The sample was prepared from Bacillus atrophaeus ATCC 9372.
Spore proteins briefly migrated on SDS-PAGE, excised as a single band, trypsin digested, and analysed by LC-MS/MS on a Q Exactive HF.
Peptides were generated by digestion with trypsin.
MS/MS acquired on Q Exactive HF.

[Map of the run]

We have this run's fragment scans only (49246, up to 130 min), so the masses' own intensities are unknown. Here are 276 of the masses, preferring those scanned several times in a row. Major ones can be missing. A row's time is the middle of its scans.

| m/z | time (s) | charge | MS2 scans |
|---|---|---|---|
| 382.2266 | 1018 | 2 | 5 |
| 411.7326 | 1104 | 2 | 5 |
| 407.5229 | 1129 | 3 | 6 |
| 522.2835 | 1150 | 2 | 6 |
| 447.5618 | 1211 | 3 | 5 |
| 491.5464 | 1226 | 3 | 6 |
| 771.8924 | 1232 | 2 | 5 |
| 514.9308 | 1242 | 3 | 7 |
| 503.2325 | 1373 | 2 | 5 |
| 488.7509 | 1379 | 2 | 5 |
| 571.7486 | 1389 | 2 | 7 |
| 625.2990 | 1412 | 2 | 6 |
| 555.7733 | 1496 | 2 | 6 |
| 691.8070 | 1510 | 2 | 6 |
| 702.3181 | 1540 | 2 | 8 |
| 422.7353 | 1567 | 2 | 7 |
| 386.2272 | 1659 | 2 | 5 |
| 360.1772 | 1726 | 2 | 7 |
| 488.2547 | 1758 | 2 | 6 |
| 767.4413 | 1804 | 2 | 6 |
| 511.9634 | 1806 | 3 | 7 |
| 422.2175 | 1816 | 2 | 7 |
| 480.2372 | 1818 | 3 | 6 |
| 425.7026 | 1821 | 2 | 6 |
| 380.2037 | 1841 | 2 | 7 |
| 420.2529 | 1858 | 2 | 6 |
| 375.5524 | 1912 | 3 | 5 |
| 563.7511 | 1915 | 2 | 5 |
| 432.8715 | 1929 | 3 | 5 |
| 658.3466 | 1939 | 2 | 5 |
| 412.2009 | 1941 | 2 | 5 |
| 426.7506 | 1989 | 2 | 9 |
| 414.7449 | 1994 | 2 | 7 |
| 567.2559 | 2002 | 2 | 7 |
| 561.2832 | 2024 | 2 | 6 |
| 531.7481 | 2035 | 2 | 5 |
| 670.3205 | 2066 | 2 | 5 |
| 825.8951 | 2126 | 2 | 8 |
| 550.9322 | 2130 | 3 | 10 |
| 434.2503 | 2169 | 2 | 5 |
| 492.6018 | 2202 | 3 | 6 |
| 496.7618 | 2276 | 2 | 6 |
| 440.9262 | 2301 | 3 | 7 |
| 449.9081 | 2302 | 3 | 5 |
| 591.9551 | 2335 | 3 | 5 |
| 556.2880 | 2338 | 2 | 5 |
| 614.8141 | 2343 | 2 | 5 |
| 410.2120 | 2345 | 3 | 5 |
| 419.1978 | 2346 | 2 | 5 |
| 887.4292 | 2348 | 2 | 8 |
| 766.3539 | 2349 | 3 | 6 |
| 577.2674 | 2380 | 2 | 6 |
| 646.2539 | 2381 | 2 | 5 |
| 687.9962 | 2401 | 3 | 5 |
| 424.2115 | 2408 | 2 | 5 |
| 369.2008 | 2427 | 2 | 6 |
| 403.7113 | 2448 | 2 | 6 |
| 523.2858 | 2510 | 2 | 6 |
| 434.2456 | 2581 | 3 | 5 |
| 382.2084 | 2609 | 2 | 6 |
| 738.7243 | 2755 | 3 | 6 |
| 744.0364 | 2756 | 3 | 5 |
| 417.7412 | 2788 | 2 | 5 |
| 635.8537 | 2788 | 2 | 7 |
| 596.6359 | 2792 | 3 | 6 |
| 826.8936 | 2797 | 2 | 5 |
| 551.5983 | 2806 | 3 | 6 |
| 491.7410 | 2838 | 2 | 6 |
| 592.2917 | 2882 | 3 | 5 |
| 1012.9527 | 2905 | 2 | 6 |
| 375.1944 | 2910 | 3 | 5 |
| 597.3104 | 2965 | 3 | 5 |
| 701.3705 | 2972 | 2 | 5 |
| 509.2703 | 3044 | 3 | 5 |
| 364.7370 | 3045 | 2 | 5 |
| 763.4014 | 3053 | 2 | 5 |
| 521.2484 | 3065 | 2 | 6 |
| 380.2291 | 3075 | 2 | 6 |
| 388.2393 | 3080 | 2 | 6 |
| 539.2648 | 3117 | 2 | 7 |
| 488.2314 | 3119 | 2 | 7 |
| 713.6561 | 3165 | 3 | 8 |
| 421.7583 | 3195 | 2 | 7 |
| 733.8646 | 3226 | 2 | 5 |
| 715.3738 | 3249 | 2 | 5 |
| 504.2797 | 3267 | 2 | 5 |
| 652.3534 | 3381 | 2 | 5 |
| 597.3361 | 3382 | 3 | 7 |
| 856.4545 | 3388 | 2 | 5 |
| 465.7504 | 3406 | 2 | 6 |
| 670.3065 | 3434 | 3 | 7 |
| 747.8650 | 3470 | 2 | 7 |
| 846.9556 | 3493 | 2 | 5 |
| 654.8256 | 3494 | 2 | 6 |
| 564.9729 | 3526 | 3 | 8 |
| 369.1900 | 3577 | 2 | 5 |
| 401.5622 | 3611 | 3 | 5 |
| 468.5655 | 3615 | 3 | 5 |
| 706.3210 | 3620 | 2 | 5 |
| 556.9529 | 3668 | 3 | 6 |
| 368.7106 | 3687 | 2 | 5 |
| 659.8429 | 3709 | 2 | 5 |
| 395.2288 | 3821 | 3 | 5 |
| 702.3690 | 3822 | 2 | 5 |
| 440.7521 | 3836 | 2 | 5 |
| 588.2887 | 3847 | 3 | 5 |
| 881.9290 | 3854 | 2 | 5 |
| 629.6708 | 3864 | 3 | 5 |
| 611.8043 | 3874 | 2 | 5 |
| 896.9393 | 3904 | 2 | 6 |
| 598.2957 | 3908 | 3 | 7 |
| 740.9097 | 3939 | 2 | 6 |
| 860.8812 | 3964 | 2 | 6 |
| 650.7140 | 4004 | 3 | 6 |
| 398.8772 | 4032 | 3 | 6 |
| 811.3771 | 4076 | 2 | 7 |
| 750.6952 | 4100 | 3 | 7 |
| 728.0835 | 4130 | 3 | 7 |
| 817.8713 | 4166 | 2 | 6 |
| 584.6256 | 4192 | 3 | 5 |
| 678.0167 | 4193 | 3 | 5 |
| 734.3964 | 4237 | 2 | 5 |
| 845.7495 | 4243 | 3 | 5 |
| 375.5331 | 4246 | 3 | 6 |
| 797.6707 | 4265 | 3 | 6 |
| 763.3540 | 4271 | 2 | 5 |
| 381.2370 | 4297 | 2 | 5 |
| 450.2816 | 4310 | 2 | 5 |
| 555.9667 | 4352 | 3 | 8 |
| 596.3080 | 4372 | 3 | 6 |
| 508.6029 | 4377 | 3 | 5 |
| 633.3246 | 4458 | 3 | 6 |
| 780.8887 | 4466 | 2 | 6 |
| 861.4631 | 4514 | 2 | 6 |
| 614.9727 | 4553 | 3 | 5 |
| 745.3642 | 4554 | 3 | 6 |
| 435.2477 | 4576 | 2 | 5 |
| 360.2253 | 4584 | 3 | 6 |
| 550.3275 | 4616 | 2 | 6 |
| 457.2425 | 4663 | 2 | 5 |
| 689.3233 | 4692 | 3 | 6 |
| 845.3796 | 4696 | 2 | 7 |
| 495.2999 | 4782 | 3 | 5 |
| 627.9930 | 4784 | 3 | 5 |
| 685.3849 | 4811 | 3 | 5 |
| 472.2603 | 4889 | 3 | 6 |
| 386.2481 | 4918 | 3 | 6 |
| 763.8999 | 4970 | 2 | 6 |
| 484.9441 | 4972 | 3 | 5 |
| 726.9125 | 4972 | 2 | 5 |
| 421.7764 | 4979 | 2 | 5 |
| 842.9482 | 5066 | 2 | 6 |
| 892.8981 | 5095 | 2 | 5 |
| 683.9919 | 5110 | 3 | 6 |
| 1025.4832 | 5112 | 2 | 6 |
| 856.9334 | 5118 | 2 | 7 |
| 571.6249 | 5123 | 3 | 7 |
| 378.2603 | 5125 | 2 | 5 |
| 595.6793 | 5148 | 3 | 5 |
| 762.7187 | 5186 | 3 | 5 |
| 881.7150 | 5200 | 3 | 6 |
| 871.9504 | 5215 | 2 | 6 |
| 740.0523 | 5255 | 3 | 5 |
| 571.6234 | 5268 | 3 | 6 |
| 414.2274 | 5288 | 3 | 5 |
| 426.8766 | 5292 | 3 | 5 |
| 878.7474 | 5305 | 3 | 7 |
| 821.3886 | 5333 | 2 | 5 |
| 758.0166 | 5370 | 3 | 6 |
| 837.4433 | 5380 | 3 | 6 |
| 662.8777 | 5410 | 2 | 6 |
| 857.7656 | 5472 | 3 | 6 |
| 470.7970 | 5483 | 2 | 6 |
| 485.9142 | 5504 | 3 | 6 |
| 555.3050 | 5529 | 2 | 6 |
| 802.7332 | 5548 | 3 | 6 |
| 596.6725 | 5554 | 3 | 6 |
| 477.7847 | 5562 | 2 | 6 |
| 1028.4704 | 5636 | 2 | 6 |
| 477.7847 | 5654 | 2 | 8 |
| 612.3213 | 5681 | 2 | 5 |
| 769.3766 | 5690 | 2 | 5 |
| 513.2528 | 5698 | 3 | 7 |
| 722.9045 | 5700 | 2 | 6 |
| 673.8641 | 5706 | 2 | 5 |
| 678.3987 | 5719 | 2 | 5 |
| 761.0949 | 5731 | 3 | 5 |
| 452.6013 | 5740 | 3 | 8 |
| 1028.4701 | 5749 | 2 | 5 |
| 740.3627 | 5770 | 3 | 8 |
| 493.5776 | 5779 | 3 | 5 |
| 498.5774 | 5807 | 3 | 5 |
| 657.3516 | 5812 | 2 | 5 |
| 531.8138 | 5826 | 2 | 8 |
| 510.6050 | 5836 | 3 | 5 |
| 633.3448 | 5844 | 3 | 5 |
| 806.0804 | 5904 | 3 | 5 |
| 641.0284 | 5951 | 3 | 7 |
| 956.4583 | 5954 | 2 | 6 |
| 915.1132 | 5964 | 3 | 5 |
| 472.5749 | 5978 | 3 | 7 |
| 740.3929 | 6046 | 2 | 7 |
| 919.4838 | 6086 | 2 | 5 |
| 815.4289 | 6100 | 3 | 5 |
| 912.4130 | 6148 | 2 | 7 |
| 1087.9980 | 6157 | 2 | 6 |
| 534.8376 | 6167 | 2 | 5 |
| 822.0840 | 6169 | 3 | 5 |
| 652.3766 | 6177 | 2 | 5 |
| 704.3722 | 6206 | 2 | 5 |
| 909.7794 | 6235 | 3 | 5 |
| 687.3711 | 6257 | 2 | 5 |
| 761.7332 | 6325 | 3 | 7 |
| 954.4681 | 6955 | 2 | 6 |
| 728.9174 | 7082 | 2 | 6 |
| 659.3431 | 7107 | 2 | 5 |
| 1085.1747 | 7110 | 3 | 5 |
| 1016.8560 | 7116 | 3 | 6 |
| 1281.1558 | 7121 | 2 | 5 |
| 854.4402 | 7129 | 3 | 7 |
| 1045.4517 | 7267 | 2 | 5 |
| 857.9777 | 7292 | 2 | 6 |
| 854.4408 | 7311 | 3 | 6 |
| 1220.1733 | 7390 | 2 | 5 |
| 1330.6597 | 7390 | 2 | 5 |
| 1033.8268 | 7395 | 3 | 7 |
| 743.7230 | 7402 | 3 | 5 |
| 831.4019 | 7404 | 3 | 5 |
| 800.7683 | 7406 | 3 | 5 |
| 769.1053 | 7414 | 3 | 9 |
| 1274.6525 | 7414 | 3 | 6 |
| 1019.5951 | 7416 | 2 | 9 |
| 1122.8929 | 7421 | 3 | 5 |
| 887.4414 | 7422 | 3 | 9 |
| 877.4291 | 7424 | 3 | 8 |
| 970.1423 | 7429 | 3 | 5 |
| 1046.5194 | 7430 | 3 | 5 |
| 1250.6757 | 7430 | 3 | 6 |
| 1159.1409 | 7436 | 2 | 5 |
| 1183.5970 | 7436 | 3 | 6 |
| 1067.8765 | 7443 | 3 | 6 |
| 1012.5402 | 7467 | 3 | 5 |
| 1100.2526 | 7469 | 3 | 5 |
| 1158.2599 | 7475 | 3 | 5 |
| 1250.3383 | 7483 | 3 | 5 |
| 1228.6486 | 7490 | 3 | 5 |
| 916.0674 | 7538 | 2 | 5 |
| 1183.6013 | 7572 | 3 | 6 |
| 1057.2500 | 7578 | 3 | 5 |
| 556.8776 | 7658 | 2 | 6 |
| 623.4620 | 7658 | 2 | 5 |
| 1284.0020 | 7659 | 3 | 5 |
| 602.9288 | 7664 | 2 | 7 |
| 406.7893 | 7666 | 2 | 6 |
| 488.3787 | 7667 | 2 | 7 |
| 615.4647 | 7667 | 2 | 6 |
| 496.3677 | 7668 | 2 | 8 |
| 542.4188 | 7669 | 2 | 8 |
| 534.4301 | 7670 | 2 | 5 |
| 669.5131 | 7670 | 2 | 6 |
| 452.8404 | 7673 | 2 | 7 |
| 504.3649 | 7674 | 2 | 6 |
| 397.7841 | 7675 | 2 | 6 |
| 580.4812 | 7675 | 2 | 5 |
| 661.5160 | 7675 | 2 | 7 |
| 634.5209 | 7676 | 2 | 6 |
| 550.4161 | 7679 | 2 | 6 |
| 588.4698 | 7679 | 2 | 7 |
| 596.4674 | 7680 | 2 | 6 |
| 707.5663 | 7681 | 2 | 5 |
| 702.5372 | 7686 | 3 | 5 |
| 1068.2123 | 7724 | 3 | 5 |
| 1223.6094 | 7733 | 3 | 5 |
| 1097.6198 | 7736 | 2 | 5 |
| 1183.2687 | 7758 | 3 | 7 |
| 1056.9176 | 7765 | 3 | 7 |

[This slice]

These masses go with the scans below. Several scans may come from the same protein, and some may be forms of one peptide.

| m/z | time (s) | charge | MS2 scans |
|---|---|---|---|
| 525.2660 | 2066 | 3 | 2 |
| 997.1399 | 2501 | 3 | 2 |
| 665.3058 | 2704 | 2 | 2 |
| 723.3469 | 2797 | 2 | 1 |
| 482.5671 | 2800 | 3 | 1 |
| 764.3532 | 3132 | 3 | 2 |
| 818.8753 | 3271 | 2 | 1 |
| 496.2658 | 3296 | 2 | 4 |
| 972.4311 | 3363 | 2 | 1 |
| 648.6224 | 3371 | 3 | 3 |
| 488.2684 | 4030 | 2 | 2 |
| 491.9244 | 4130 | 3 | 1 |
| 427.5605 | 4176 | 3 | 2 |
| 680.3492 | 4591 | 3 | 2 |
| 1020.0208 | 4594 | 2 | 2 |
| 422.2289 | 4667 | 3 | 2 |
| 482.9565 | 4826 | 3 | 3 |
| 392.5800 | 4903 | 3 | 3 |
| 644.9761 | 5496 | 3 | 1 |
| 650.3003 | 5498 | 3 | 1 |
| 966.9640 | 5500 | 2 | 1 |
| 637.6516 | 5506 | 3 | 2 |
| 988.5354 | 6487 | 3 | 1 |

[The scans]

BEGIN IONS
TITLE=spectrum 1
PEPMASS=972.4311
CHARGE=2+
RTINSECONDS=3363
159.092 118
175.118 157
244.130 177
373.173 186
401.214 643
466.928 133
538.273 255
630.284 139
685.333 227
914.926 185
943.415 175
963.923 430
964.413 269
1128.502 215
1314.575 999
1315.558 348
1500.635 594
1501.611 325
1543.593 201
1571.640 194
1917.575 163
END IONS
Leading candidate: DKEAWGENAEEFHPER
Match confidence: confident, 99%
From: Bifunctional cytochrome P450/NADPH--P450 reductase (BATR1942_01195, A0ABN3Z921)
Peaks accounted for: 175.118: y1, 401.214: y3, 538.273: y4, 685.333: y5, 943.415: y7, 1128.502: y9, 1314.575: y11, 1500.635: y12, 914.926: y15²⁺, 244.130: b2, 373.173: b3, 630.284: b5, 963.923: prec-NH3²⁺, 159.092: W immonium

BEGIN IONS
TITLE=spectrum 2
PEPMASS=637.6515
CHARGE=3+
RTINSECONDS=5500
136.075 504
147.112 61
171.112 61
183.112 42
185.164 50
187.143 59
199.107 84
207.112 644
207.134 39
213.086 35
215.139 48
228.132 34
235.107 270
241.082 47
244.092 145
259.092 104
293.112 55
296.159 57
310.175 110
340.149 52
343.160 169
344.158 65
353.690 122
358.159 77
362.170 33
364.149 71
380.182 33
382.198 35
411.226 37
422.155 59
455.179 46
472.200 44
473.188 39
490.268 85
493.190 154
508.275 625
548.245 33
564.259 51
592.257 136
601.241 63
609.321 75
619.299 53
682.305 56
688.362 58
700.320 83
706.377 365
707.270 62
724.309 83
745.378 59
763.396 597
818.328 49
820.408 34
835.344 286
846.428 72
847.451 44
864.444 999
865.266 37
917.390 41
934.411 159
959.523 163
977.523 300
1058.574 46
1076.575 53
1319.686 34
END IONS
Leading candidate: AYEEVDQVLTGPTPTYK
Match confidence: confident, 99%
From: Bifunctional cytochrome P450/NADPH--P450 reductase (BATR1942_01195, A0ABN3Z921)
Peaks accounted for: 147.112: y1, 310.175: y2, 411.226: y3, 508.275: y4, 609.321: y5, 706.377: y6, 353.690: y6²⁺, 763.396: y7, 382.198: y7²⁺, 864.444: y8, 977.523: y9, 1319.686: y12, 235.107: b2, 364.149: b3, 493.190: b4, 592.257: b5, 835.344: b7, 934.411: b8, 490.268: y4-H2O, 296.159: y5-H2O²⁺, 688.362: y6-H2O, 745.378: y7-H2O, 846.428: y8-H2O, 959.523: y9-H2O, 1058.574: y10-H2O, 917.390: b8-NH3, 207.112: a2, 171.112: internal PT-CO, 187.143: internal LT-CO, 199.107: internal PT, 215.139: internal LT, 228.132: internal QV, 241.082: internal EE-H2O, 244.092: internal DQ, 259.092: internal EE, 293.112: internal YE, 340.149: internal EEV-H2O, 343.160: internal VDQ, 344.158: internal PTY-H2O, 358.159: internal EEV, 362.170: internal PTY, 422.155: internal YEE, 472.200: internal EVDQ, 473.188: internal EEVD, 136.075: Y immonium

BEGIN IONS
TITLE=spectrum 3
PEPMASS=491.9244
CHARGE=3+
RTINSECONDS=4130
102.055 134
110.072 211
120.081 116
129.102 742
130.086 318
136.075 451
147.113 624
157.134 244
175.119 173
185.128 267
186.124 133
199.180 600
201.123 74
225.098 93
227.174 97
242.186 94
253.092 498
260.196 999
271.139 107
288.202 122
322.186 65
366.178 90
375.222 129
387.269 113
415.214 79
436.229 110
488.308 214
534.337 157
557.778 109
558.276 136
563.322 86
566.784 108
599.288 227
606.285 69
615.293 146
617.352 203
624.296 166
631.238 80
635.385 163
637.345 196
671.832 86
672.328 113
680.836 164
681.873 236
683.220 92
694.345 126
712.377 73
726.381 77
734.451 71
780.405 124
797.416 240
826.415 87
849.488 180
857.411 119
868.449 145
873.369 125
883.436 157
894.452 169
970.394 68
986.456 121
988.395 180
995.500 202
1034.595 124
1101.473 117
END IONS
Leading candidate: LIDHTNYELDIK
Match confidence: confident, 99%
From: Bifunctional cytochrome P450/NADPH--P450 reductase (BATR1942_01195, A0ABN3Z921)
Peaks accounted for: 147.113: y1, 260.196: y2, 375.222: y3, 488.308: y4, 617.352: y5, 780.405: y6, 894.452: y7, 995.500: y8, 566.784: y9²⁺, 624.296: y10²⁺, 680.836: y11²⁺, 227.174: b2, 694.345: b6, 857.411: b7, 986.456: b8, 129.102: y1-H2O, 130.086: y1-NH3, 242.186: y2-H2O, 557.778: y9-H2O²⁺, 558.276: y9-NH3²⁺, 615.293: y10-H2O²⁺, 671.832: y11-H2O²⁺, 672.328: y11-NH3²⁺, 199.180: a2, 225.098: internal DH-CO, 253.092: internal DH, 366.178: internal IDH, 102.055: E immonium, 110.072: H immonium, 136.075: Y immonium
Probable co-eluting peptide: LAEQGKDVTFLVR (3+), giving 175.119: y1, 185.128: b2, 387.269: y3, 534.337: y4, 635.385: y5, 734.451: y6, 1034.595: y9

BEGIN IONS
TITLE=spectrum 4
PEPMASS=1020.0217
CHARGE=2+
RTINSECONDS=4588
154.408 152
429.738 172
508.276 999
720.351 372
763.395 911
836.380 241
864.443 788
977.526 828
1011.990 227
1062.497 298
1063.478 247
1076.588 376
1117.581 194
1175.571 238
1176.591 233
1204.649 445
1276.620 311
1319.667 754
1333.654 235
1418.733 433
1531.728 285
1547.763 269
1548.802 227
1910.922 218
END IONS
Compared with scan 2, the neutral mass is about 128.10 Da heavier. Recurring here: scan 2's y4, y7, y8, y9 and y12. Shifted by that mass: scan 2's b5 to 720.351 (b6 here), b8 to 1062.497 (b9 here).
Leading candidate: KAYEEVDQVLTGPTPTYK
Match confidence: confident, 99%
From: Bifunctional cytochrome P450/NADPH--P450 reductase (BATR1942_01195, A0ABN3Z921)
Peaks accounted for: 508.276: y4, 763.395: y7, 864.443: y8, 977.526: y9, 1076.588: y10, 1204.649: y11, 1319.667: y12, 1418.733: y13, 1547.763: y14, 1910.922: y17, 720.351: b6, 1062.497: b9, 1175.571: b10, 1276.620: b11, 1333.654: b12, 1531.728: b14

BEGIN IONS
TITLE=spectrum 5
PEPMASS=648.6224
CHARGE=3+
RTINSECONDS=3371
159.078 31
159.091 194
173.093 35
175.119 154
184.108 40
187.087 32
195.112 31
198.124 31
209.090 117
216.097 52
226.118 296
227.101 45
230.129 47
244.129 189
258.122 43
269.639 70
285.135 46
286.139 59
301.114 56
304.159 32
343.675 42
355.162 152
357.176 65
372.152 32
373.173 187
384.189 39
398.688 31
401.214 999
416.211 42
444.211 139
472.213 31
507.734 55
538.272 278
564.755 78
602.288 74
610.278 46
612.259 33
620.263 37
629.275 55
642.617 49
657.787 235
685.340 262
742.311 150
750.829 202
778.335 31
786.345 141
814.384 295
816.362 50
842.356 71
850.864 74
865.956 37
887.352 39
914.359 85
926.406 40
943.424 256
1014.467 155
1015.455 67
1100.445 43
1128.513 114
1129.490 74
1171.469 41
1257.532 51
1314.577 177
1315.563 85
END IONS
Same neutral mass as scan 1, at another charge and at about the same time. The peaks in common include scan 1's b3, y1, y3, y4, y5, y7, y9 and y11.
Leading candidate: DKEAWGENAEEFHPER
Match confidence: confident, 99%
From: Bifunctional cytochrome P450/NADPH--P450 reductase (BATR1942_01195, A0ABN3Z921)
Peaks accounted for: 175.119: y1, 304.159: y2, 401.214: y3, 538.272: y4, 269.639: y4²⁺, 685.340: y5, 814.384: y6, 943.424: y7, 472.213: y7²⁺, 1014.467: y8, 507.734: y8²⁺, 1128.513: y9, 564.755: y9²⁺, 1257.532: y10, 629.275: y10²⁺, 1314.577: y11, 657.787: y11²⁺, 750.829: y12²⁺, 786.345: y13²⁺, 850.864: y14²⁺, 610.278: y15³⁺, 244.129: b2, 373.173: b3, 187.087: b3²⁺, 444.211: b4, 816.362: b7, 384.189: y3-NH3, 398.688: y6-H2O²⁺, 926.406: y7-NH3, 620.263: y10-H2O²⁺, 742.311: y12-NH3²⁺, 842.356: y14-NH3²⁺, 226.118: b2-H2O, 227.101: b2-NH3, 355.162: b3-H2O, 416.211: a4, 642.617: prec-H2O³⁺, 230.129: internal AW-CO, 258.122: internal AW, 285.135: internal FH, 301.114: internal GEN, 372.152: internal GENA, 159.091: W immonium

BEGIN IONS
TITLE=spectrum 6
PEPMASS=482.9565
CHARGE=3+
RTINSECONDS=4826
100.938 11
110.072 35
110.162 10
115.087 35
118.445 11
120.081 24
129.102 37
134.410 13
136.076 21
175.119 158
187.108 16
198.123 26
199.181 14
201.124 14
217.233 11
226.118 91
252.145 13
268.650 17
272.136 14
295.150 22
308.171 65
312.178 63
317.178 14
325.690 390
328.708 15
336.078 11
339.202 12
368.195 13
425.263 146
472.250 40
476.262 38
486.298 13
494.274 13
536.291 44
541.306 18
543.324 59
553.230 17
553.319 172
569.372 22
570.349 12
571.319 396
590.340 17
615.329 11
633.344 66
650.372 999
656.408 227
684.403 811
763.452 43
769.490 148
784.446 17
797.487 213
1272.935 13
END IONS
Leading candidate: DRISVLIPQLHR
Match confidence: confident, 99%
From: Bifunctional cytochrome P450/NADPH--P450 reductase (BATR1942_01195, A0ABN3Z921)
Peaks accounted for: 175.119: y1, 312.178: y2, 425.263: y3, 553.319: y4, 650.372: y5, 325.690: y5²⁺, 763.452: y6, 272.136: b2, 472.250: b4, 571.319: b5, 684.403: b6, 797.487: b7, 295.150: y2-NH3, 536.291: y4-NH3, 268.650: y4-NH3²⁺, 633.344: y5-NH3, 317.178: y5-NH3²⁺, 368.195: b3-NH3, 543.324: a5, 656.408: a6, 769.490: a7, 187.108: internal SV, 198.123: internal PQ-CO, 201.124: internal IS, 226.118: internal PQ, 339.202: internal IPQ, 476.262: internal PQLH, 110.072: H immonium

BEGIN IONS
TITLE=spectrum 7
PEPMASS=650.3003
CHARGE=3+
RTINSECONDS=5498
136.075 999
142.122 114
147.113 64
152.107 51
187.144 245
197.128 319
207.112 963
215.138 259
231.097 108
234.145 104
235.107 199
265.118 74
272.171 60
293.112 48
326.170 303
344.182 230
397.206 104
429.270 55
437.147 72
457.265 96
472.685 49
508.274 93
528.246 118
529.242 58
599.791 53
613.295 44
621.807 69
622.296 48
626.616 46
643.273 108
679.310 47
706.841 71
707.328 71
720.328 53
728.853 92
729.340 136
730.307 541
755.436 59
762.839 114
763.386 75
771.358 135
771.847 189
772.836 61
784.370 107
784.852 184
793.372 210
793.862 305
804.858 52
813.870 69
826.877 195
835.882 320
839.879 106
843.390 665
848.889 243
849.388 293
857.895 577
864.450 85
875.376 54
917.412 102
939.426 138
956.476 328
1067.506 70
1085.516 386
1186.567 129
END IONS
Compared with scan 2, the neutral mass is about 37.95 Da heavier. The peaks in common include that scan's b2, y1, y4 and y8.
Leading candidate: AYEEVDQVLTGPTPTYK, carrying a calcium ion in place of two protons (+37.947 Da) at an undetermined site
Match confidence: fairly confident, 90%
From: Bifunctional cytochrome P450/NADPH--P450 reductase (BATR1942_01195, A0ABN3Z921)
Peaks accounted for: 147.113: y1, 508.274: y4, 864.450: y8, 679.310: y12²⁺, 728.853: y13²⁺, 793.372: y14²⁺, 857.895: y15²⁺, 939.426: y16²⁺, 626.616: y16³⁺, 235.107: b2, 784.370: y14-H2O²⁺, 784.852: y14-NH3²⁺, 848.889: y15-H2O²⁺, 849.388: y15-NH3²⁺, 207.112: a2, 397.206: internal PTPT, 136.075: Y immonium

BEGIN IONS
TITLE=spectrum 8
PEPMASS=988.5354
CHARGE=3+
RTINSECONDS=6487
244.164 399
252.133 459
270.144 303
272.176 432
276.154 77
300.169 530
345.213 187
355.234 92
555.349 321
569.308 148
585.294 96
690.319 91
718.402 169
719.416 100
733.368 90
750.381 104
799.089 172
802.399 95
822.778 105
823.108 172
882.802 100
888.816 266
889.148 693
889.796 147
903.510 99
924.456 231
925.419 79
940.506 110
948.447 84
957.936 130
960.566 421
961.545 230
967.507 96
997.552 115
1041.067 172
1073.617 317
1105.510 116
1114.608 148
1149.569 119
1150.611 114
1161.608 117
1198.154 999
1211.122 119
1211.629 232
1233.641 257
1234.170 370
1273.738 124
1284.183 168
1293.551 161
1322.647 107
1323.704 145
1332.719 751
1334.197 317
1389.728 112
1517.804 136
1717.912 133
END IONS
Leading candidate: LWPTAPAFSLYAKEDTVIGGKYPITPK
Match confidence: fairly confident, 90%
From: Bifunctional cytochrome P450/NADPH--P450 reductase (BATR1942_01195, A0ABN3Z921)
Peaks accounted for: 244.164: y2, 345.213: y3, 555.349: y5, 718.402: y6, 960.566: y9, 1073.617: y10, 1273.738: y12, 1517.804: y14, 940.506: y17²⁺, 1198.154: y22²⁺, 1284.183: y24²⁺, 1332.719: y25²⁺, 888.816: y25³⁺, 300.169: b2, 569.308: b5, 1323.704: y25-H2O²⁺, 1114.608: b21-H2O²⁺, 272.176: a2, 252.133: internal PTA-H2O, 270.144: internal PTA, 889.148: y25³⁺ M+1

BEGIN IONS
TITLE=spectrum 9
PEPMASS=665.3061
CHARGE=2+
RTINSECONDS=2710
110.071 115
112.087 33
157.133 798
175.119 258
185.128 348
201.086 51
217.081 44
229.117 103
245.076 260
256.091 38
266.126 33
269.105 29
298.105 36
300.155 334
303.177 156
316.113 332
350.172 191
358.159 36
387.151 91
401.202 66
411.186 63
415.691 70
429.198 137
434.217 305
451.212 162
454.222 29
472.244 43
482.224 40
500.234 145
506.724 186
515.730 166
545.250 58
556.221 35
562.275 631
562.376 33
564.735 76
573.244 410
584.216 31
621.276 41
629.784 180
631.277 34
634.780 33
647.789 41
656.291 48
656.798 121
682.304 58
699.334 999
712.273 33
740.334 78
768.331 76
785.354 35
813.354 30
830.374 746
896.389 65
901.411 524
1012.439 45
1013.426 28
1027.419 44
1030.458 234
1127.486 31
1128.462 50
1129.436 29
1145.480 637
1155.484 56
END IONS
Leading candidate: ALDEAMHQMQR
Match confidence: confident, 99%
From: Bifunctional cytochrome P450/NADPH--P450 reductase (BATR1942_01195, A0ABN3Z921)
Peaks accounted for: 175.119: y1, 303.177: y2, 434.217: y3, 562.275: y4, 699.334: y5, 350.172: y5²⁺, 830.374: y6, 415.691: y6²⁺, 901.411: y7, 451.212: y7²⁺, 1030.458: y8, 515.730: y8²⁺, 1145.480: y9, 573.244: y9²⁺, 629.784: y10²⁺, 185.128: b2, 300.155: b3, 429.198: b4, 500.234: b5, 631.277: b6, 768.331: b7, 896.389: b8, 1155.484: b10, 545.250: y4-NH3, 682.304: y5-NH3, 813.354: y6-NH3, 1012.439: y8-H2O, 1013.426: y8-NH3, 506.724: y8-H2O²⁺, 1128.462: y9-NH3, 564.735: y9-NH3²⁺, 621.276: y10-NH3²⁺, 411.186: b4-H2O, 482.224: b5-H2O, 157.133: a2, 401.202: a4, 740.334: a7, 656.798: prec-NH3²⁺, 201.086: internal EA, 217.081: internal DE-CO, 229.117: internal LD, 245.076: internal DE, 266.126: internal HQ, 269.105: internal MH, 298.105: internal DEA-H2O, 316.113: internal DEA, 358.159: internal LDE, 110.071: H immonium, 112.087: R-NH3 immonium

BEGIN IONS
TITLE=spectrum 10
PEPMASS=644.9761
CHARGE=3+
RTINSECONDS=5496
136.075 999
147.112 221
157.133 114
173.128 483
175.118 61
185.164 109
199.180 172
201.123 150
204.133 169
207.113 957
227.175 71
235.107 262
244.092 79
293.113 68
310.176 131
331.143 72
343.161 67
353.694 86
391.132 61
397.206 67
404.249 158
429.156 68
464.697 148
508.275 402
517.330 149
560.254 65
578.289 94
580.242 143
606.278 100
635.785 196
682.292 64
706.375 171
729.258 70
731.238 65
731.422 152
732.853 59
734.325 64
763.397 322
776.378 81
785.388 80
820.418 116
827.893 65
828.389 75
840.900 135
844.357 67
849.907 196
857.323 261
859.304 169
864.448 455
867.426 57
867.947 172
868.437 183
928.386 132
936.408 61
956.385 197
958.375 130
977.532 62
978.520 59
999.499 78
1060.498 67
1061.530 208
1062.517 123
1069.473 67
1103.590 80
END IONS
Against scan 2, the neutral mass is about 21.97 Da heavier. Shared peaks include that scan's y1, y2, y4, y6, y6²⁺, y7, y8 and y9. Shifted by that mass: that scan's b7 to 857.323, b8 to 956.385.
Leading candidate: AYEEVDQVLTGPTPTYK, carrying a sodium ion in place of a proton (+21.982 Da) at an undetermined site
Match confidence: fairly confident, 90%
From: Bifunctional cytochrome P450/NADPH--P450 reductase (BATR1942_01195, A0ABN3Z921)
Peaks accounted for: 147.112: y1, 310.176: y2, 508.275: y4, 706.375: y6, 353.694: y6²⁺, 763.397: y7, 864.448: y8, 977.532: y9, 785.388: y14²⁺, 849.907: y15²⁺, 235.107: b2, 729.258: b6, 857.323: b7, 956.385: b8, 1069.473: b9, 776.378: y14-H2O²⁺, 840.900: y15-H2O²⁺, 207.113: a2, 244.092: internal DQ, 293.113: internal YE, 343.161: internal VDQ, 397.206: internal PTPT, 136.075: Y immonium

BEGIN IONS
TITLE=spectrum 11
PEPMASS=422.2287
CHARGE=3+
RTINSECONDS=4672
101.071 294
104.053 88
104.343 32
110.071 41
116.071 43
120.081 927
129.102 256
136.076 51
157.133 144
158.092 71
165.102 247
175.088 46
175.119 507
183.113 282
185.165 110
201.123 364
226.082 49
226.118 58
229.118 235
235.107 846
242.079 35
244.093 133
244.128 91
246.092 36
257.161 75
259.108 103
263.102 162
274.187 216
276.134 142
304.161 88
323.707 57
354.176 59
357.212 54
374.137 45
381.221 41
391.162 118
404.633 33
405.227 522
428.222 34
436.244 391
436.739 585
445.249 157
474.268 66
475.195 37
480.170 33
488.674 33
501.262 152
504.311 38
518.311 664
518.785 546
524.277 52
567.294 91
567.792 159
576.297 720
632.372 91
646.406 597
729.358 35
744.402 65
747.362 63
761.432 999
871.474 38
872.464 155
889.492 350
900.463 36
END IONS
Leading candidate: LDFQDKLMVR
Match confidence: confident, 99%
From: Bifunctional cytochrome P450/NADPH--P450 reductase (BATR1942_01195, A0ABN3Z921)
Peaks accounted for: 175.119: y1, 274.187: y2, 405.227: y3, 518.311: y4, 646.406: y5, 323.707: y5²⁺, 761.432: y6, 381.221: y6²⁺, 889.492: y7, 445.249: y7²⁺, 518.785: y8²⁺, 576.297: y9²⁺, 229.118: b2, 747.362: b6, 158.092: y1-NH3, 257.161: y2-NH3, 744.402: y6-NH3, 871.474: y7-H2O, 872.464: y7-NH3, 436.244: y7-H2O²⁺, 436.739: y7-NH3²⁺, 567.294: y9-H2O²⁺, 729.358: b6-H2O, 201.123: a2, 235.107: internal DF-CO, 244.093: internal QD, 244.128: internal DK, 263.102: internal DF, 276.134: internal FQ, 357.212: internal DKL, 391.162: internal DFQ, 101.071: Q immonium, 104.053: M immonium, 120.081: F immonium

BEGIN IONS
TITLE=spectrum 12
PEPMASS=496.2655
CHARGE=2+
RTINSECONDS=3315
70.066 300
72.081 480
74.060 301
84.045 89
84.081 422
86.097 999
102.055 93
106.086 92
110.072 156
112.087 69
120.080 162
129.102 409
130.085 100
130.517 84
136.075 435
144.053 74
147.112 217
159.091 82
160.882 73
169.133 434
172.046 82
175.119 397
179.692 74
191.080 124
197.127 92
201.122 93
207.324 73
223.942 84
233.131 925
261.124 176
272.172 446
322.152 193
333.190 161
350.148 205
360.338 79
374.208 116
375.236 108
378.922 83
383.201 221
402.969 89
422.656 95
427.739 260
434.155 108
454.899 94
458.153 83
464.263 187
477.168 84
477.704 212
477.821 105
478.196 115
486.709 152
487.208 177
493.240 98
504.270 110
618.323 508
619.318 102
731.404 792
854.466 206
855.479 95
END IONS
Leading candidate: M[Oxidation]ILNESLR
Match confidence: confident, 99%
From: Bifunctional cytochrome P450/NADPH--P450 reductase (BATR1942_01195, A0ABN3Z921)
Peaks accounted for: 175.119: y1, 375.236: y3, 504.270: y4, 618.323: y5, 731.404: y6, 261.124: b2, 374.208: b3, 197.127: b2-CH4SO, 233.131: a2, 464.263: prec-CH4SO²⁺, 84.045: E-H2O immonium, 86.097: L/I immonium, 102.055: E immonium, 112.087: R-NH3 immonium

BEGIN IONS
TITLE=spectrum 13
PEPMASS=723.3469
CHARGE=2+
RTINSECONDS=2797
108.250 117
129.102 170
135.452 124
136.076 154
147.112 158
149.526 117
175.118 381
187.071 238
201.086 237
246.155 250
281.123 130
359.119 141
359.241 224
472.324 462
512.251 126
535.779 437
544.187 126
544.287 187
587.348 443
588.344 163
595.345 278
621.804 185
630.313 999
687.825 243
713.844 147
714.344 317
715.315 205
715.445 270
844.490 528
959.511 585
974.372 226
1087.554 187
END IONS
Leading candidate: ADGDQDEKDLLAR
Match confidence: confident, 99%
From: Bifunctional cytochrome P450/NADPH--P450 reductase (BATR1942_01195, A0ABN3Z921)
Peaks accounted for: 175.118: y1, 246.155: y2, 359.241: y3, 472.324: y4, 587.348: y5, 715.445: y6, 844.490: y7, 959.511: y8, 544.287: y9²⁺, 630.313: y11²⁺, 687.825: y12²⁺, 187.071: b2, 359.119: b4, 974.372: b9, 535.779: y9-NH3²⁺, 621.804: y11-NH3²⁺, 714.344: prec-H2O²⁺

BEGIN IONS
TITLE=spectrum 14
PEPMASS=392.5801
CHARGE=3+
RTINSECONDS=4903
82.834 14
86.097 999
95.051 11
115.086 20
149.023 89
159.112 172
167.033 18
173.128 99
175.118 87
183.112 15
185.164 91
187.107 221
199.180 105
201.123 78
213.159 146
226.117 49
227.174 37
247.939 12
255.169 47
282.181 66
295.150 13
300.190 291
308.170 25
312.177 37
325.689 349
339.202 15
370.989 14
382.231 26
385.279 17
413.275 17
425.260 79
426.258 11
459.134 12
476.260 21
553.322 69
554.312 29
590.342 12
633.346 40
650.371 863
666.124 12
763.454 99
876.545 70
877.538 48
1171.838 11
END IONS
Against scan 6, this peptide measures about 271.13 Da lighter. Recurring here: that scan's y1, y2, y3, y4, y5, y5²⁺ and y6. Moved by the same mass: scan 6's b4 to 201.123 (b2 here), b5 to 300.190 (b3 here), b6 to 413.275 (b4 here).
Leading candidate: ISVLIPQLHR
Match confidence: confident, 99%
From: Bifunctional cytochrome P450/NADPH--P450 reductase (BATR1942_01195, A0ABN3Z921)
Peaks accounted for: 175.118: y1, 312.177: y2, 425.260: y3, 553.322: y4, 650.371: y5, 325.689: y5²⁺, 763.454: y6, 382.231: y6²⁺, 876.545: y7, 201.123: b2, 300.190: b3, 413.275: b4, 295.150: y2-NH3, 633.346: y5-NH3, 183.112: b2-H2O, 282.181: b3-H2O, 173.128: a2, 385.279: a4, 159.112: internal SV-CO, 185.164: internal VL-CO, 187.107: internal SV, 199.180: internal LI-CO, 213.159: internal VL, 226.117: internal PQ, 227.174: internal LI, 339.202: internal IPQ, 476.260: internal PQLH, 86.097: L/I immonium

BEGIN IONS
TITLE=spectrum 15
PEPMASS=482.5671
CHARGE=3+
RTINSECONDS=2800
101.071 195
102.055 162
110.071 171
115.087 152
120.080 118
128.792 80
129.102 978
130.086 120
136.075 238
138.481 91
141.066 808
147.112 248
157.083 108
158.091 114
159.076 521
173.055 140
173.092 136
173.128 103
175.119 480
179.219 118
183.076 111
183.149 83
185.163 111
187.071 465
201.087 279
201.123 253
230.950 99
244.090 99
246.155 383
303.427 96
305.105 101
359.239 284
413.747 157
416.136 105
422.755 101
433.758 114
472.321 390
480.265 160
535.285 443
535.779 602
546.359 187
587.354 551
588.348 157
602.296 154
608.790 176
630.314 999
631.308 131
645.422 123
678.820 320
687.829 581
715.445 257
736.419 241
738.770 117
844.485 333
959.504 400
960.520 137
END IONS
The same neutral mass as scan 13, at another charge and at about the same time. Recurring here: scan 13's y3, y4, y5, y6, y7, y8, y11²⁺ and y12²⁺.
Leading candidate: ADGDQDEKDLLAR
Match confidence: confident, 99%
From: Bifunctional cytochrome P450/NADPH--P450 reductase (BATR1942_01195, A0ABN3Z921)
Peaks accounted for: 175.119: y1, 246.155: y2, 359.239: y3, 472.321: y4, 587.354: y5, 715.445: y6, 844.485: y7, 422.755: y7²⁺, 959.504: y8, 480.265: y8²⁺, 630.314: y11²⁺, 687.829: y12²⁺, 187.071: b2, 244.090: b3, 158.091: y1-NH3, 413.747: y7-H2O²⁺, 535.285: y9-H2O²⁺, 535.779: y9-NH3²⁺, 678.820: y12-H2O²⁺, 159.076: a2, 173.055: internal DG, 101.071: Q immonium, 102.055: E immonium

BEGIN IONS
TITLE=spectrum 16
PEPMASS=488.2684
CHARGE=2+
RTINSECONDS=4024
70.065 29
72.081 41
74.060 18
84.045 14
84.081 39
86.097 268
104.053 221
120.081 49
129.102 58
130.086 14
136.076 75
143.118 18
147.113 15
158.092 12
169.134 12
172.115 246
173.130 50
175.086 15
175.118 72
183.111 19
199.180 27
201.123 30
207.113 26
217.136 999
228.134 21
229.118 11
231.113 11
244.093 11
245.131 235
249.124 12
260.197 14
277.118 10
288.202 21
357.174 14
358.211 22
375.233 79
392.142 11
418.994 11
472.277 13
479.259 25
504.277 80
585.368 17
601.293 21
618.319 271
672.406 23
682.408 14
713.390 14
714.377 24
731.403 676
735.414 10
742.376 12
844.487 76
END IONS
Relative to scan 12, the neutral mass is about 15.99 Da lighter. Recurring here: scan 12's y1, y3, y4, y5 and y6. Moved by the same mass: that scan's b2 to 245.131, b3 to 358.211.
Leading candidate: MILNESLR
Match confidence: confident, 99%
From: Bifunctional cytochrome P450/NADPH--P450 reductase (BATR1942_01195, A0ABN3Z921)
Peaks accounted for: 175.118: y1, 288.202: y2, 375.233: y3, 504.277: y4, 618.319: y5, 731.403: y6, 844.487: y7, 245.131: b2, 358.211: b3, 158.092: y1-NH3, 713.390: y6-H2O, 714.377: y6-NH3, 217.136: a2, 479.259: prec-H2O²⁺, 173.130: internal SL-CO, 183.111: internal SL-H2O, 201.123: internal SL, 228.134: internal LN, 244.093: internal NE, 357.174: internal LNE, 84.045: E-H2O immonium, 86.097: L/I immonium, 104.053: M immonium

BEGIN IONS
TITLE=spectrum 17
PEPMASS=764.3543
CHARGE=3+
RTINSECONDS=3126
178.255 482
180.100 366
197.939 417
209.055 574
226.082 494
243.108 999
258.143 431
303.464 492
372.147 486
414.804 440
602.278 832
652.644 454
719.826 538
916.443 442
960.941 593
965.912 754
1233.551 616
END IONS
Leading candidate: NQEAMNSAVLTSDEKAPDDQK
Match confidence: tentative, 60%
From: Bifunctional cytochrome P450/NADPH--P450 reductase (BATR1942_01195, A0ABN3Z921), if the peptide is right
Peaks accounted for: 602.278: y5, 1233.551: y11, 243.108: b2, 372.147: b3, 258.143: y2-NH3, 226.082: b2-NH3

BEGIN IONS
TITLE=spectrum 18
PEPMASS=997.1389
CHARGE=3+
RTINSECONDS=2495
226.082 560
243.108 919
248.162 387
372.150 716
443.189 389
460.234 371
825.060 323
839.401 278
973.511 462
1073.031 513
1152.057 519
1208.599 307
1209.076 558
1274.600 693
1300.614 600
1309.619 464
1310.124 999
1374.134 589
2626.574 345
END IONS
Leading candidate: NQEAMNSAVLTSDEKAPDDQKEKPDTK
Match confidence: fairly confident, 90%
From: Bifunctional cytochrome P450/NADPH--P450 reductase (BATR1942_01195, A0ABN3Z921)
Peaks accounted for: 248.162: y2, 460.234: y4, 1300.614: y11, 1208.599: y22²⁺, 1309.619: y24²⁺, 1374.134: y25²⁺, 243.108: b2, 372.150: b3, 443.189: b4, 226.082: b2-NH3, 1310.124: y24²⁺ M+1

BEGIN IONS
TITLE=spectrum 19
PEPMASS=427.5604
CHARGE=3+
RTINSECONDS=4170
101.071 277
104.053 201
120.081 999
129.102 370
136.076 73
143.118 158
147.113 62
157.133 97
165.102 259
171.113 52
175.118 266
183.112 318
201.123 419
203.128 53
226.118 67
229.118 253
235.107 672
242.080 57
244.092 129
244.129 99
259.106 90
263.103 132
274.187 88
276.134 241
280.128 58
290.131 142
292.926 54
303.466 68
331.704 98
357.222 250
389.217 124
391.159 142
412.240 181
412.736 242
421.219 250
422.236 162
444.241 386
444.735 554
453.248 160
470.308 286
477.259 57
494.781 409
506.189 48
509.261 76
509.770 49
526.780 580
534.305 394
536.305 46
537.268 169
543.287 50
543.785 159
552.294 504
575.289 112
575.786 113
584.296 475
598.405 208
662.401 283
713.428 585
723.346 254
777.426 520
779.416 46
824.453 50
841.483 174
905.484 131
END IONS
Relative to scan 11, this peptide measures about 16.00 Da heavier. Recurring here: that scan's b2, y1 and y2. Shifted by that mass, divided by the ion's charge: scan 11's y3 to 421.219, y4 to 534.305, y5 to 662.401, y5²⁺ to 331.704, y6 to 777.426.
Leading candidate: LDFQDKLM[Oxidation]VR
Match confidence: confident, 99%
From: Bifunctional cytochrome P450/NADPH--P450 reductase (BATR1942_01195, A0ABN3Z921)
Peaks accounted for: 175.118: y1, 274.187: y2, 421.219: y3, 534.305: y4, 662.401: y5, 331.704: y5²⁺, 777.426: y6, 389.217: y6²⁺, 905.484: y7, 453.248: y7²⁺, 526.780: y8²⁺, 584.296: y9²⁺, 229.118: b2, 357.222: y3-CH4SO, 470.308: y4-CH4SO, 598.405: y5-CH4SO, 713.428: y6-CH4SO, 841.483: y7-CH4SO, 444.241: y7-H2O²⁺, 444.735: y7-NH3²⁺, 494.781: y8-CH4SO²⁺, 552.294: y9-CH4SO²⁺, 575.289: y9-H2O²⁺, 201.123: a2, 235.107: internal DF-CO, 244.092: internal QD, 244.129: internal DK, 263.103: internal DF, 276.134: internal FQ, 391.159: internal DFQ, 506.189: internal DFQD, 101.071: Q immonium, 104.053: M immonium, 120.081: F immonium, 575.786: y9-H2O²⁺ M+1

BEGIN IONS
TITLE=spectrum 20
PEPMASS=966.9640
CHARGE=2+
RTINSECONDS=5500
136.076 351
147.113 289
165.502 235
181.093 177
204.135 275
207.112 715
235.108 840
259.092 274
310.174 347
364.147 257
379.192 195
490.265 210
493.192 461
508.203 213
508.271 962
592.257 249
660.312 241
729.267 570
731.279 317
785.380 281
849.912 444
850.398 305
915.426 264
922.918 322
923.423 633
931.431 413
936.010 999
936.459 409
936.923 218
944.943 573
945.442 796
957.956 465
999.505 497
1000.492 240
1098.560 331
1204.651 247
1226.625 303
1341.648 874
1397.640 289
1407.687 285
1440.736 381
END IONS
The same neutral mass as scan 10, at another charge and at about the same time. A modification may sit on another residue here, which would move the fragments between the two sites. Shared peaks include that scan's b2, b6, y1, y2, y4, y14²⁺ and y15²⁺.
Leading candidate: AYEEVDQVLTGPTPTYK, carrying a sodium ion in place of a proton (+21.982 Da) at an undetermined site
Match confidence: fairly confident, 90%
From: Bifunctional cytochrome P450/NADPH--P450 reductase (BATR1942_01195, A0ABN3Z921)
Peaks accounted for: 147.113: y1, 310.174: y2, 508.271: y4, 1204.651: y11, 1341.648: y12, 1440.736: y13, 785.380: y14²⁺, 849.912: y15²⁺, 931.431: y16²⁺, 235.108: b2, 364.147: b3, 493.192: b4, 592.257: b5, 729.267: b6, 490.265: y4-H2O, 922.918: y16-NH3²⁺, 207.112: a2, 957.956: prec-H2O²⁺, 259.092: internal EE, 136.076: Y immonium, 923.423: y16-NH3²⁺ M+1

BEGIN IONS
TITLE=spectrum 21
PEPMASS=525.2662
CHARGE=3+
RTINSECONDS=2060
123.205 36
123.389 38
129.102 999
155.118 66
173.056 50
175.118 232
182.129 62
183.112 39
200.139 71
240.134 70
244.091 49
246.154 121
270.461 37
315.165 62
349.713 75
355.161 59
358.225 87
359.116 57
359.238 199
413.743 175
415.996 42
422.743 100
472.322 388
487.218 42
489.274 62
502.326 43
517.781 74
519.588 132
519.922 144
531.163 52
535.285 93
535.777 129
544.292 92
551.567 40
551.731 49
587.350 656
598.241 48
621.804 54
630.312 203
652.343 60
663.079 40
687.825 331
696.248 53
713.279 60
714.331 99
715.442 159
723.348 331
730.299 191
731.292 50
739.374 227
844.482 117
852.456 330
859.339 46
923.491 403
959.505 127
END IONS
Against scan 15, the neutral mass is about 128.10 Da heavier. Recurring here: that scan's y3, y4, y5, y6, y7, y8, y11²⁺ and y12²⁺. Shifted by that mass: scan 15's b2 to 315.165 (b3 here).
Leading candidate: KADGDQDEKDLLAR
Match confidence: confident, 99%
From: Bifunctional cytochrome P450/NADPH--P450 reductase (BATR1942_01195, A0ABN3Z921)
Peaks accounted for: 175.118: y1, 246.154: y2, 359.238: y3, 472.322: y4, 587.350: y5, 715.442: y6, 358.225: y6²⁺, 844.482: y7, 422.743: y7²⁺, 959.505: y8, 544.292: y9²⁺, 630.312: y11²⁺, 687.825: y12²⁺, 723.348: y13²⁺, 200.139: b2, 315.165: b3, 487.218: b5, 730.299: b7, 859.339: b8, 551.731: b10²⁺, 349.713: y6-NH3²⁺, 413.743: y7-H2O²⁺, 535.285: y9-H2O²⁺, 535.777: y9-NH3²⁺, 621.804: y11-NH3²⁺, 714.331: y13-H2O²⁺, 182.129: b2-H2O, 183.112: b2-NH3, 355.161: b4-NH3, 598.241: b6-NH3, 713.279: b7-NH3, 519.588: prec-NH3³⁺, 173.056: internal DG, 244.091: internal DQ, 359.116: internal DQD, 519.922: prec-NH3³⁺ M+1

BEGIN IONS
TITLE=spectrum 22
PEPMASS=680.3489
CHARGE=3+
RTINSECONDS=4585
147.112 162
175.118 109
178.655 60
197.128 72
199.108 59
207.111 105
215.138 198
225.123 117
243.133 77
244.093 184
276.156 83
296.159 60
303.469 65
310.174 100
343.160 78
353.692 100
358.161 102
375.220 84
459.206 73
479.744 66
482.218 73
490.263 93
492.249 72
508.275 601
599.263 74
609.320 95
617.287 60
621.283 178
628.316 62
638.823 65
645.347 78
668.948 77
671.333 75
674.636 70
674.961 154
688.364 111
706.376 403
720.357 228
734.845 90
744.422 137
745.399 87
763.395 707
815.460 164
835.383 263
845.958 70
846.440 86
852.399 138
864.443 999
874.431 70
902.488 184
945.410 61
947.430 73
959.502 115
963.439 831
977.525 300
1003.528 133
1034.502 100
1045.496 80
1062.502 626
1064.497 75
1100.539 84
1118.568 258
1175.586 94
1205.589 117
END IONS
The same neutral mass as scan 4, in a different charge state and at about the same time. The peaks in common include that scan's b6, b9, b10, y4, y7, y8 and y9.
Leading candidate: KAYEEVDQVLTGPTPTYK
Match confidence: confident, 99%
From: Bifunctional cytochrome P450/NADPH--P450 reductase (BATR1942_01195, A0ABN3Z921)
Peaks accounted for: 147.112: y1, 310.174: y2, 508.275: y4, 609.320: y5, 706.376: y6, 353.692: y6²⁺, 763.395: y7, 864.443: y8, 977.525: y9, 492.249: b4, 621.283: b5, 720.357: b6, 835.383: b7, 963.439: b8, 482.218: b8²⁺, 1062.502: b9, 1175.586: b10, 638.823: b11²⁺, 490.263: y4-H2O, 296.159: y5-H2O²⁺, 688.364: y6-H2O, 745.399: y7-H2O, 846.440: y8-H2O, 959.502: y9-H2O, 1045.496: b9-NH3, 197.128: internal LT-H2O, 199.108: internal PT, 215.138: internal LT, 244.093: internal DQ, 343.160: internal VDQ, 358.161: internal EEV

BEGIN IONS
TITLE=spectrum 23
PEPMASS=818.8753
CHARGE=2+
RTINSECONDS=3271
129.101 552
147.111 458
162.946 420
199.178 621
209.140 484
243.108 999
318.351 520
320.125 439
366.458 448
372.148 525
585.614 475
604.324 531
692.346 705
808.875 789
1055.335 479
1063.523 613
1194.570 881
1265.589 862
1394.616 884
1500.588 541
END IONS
Leading candidate: NQEAMNSAVLTSDEK
Match confidence: fairly confident, 90%
From: Bifunctional cytochrome P450/NADPH--P450 reductase (BATR1942_01195, A0ABN3Z921)
Peaks accounted for: 147.111: y1, 692.346: y6, 1063.523: y10, 1194.570: y11, 1265.589: y12, 243.108: b2, 372.148: b3, 129.101: y1-H2O

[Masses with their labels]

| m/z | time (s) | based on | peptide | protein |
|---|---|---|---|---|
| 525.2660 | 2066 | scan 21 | KADGDQDEKDLLAR | Bifunctional cytochrome P450/NADPH--P450 reductase (A0ABN3Z921) |
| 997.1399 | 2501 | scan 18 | NQEAMNSAVLTSDEKAPDDQKEKPDTK | Bifunctional cytochrome P450/NADPH--P450 reductase (A0ABN3Z921) |
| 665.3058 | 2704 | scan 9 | ALDEAMHQMQR | Bifunctional cytochrome P450/NADPH--P450 reductase (A0ABN3Z921) |
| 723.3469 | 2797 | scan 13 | ADGDQDEKDLLAR | Bifunctional cytochrome P450/NADPH--P450 reductase (A0ABN3Z921) |
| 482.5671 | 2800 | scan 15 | ADGDQDEKDLLAR | Bifunctional cytochrome P450/NADPH--P450 reductase (A0ABN3Z921) |
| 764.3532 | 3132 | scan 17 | NQEAMNSAVLTSDEKAPDDQK (uncertain) | Bifunctional cytochrome P450/NADPH--P450 reductase (A0ABN3Z921), if the peptide is right |
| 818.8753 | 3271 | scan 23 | NQEAMNSAVLTSDEK | Bifunctional cytochrome P450/NADPH--P450 reductase (A0ABN3Z921) |
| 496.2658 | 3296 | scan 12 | M[Oxidation]ILNESLR | Bifunctional cytochrome P450/NADPH--P450 reductase (A0ABN3Z921) |
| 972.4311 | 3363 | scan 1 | DKEAWGENAEEFHPER | Bifunctional cytochrome P450/NADPH--P450 reductase (A0ABN3Z921) |
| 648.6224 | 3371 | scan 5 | DKEAWGENAEEFHPER | Bifunctional cytochrome P450/NADPH--P450 reductase (A0ABN3Z921) |
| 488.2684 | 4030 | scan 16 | MILNESLR | Bifunctional cytochrome P450/NADPH--P450 reductase (A0ABN3Z921) |
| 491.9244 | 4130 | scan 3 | LIDHTNYELDIK | Bifunctional cytochrome P450/NADPH--P450 reductase (A0ABN3Z921) |
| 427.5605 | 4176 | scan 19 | LDFQDKLM[Oxidation]VR | Bifunctional cytochrome P450/NADPH--P450 reductase (A0ABN3Z921) |
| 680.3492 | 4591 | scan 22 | KAYEEVDQVLTGPTPTYK | Bifunctional cytochrome P450/NADPH--P450 reductase (A0ABN3Z921) |
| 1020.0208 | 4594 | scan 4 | KAYEEVDQVLTGPTPTYK | Bifunctional cytochrome P450/NADPH--P450 reductase (A0ABN3Z921) |
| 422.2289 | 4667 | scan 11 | LDFQDKLMVR | Bifunctional cytochrome P450/NADPH--P450 reductase (A0ABN3Z921) |
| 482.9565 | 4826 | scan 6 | DRISVLIPQLHR | Bifunctional cytochrome P450/NADPH--P450 reductase (A0ABN3Z921) |
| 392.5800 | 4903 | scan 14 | ISVLIPQLHR | Bifunctional cytochrome P450/NADPH--P450 reductase (A0ABN3Z921) |
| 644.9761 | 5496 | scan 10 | AYEEVDQVLTGPTPTYK + a sodium ion in place of a proton (+21.982 Da) (site open) | Bifunctional cytochrome P450/NADPH--P450 reductase (A0ABN3Z921) |
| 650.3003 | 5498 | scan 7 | AYEEVDQVLTGPTPTYK with a calcium ion in place of two protons (+37.947 Da) (unlocalised) | Bifunctional cytochrome P450/NADPH--P450 reductase (A0ABN3Z921) |
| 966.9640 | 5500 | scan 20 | AYEEVDQVLTGPTPTYK and a sodium ion in place of a proton (+21.982 Da), position not fixed by the fragments | Bifunctional cytochrome P450/NADPH--P450 reductase (A0ABN3Z921) |
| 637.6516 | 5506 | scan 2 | AYEEVDQVLTGPTPTYK | Bifunctional cytochrome P450/NADPH--P450 reductase (A0ABN3Z921) |
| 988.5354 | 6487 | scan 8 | LWPTAPAFSLYAKEDTVIGGKYPITPK | Bifunctional cytochrome P450/NADPH--P450 reductase (A0ABN3Z921) |

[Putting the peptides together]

- Scans 1, 2, 3, 4, 5, 6, 7, 8, 9, 10, 11, 12, 13, 14, 15, 16, 18, 19, 20, 21, 22 and 23: 14 peptides of Bifunctional cytochrome P450/NADPH--P450 reductase (BATR1942_01195, A0ABN3Z921). These scans cover residues 182-202, 226-239, 292-309, 319-381, 426-437 and 455-481 of its 1061 residues. Scan 17 may belong here too.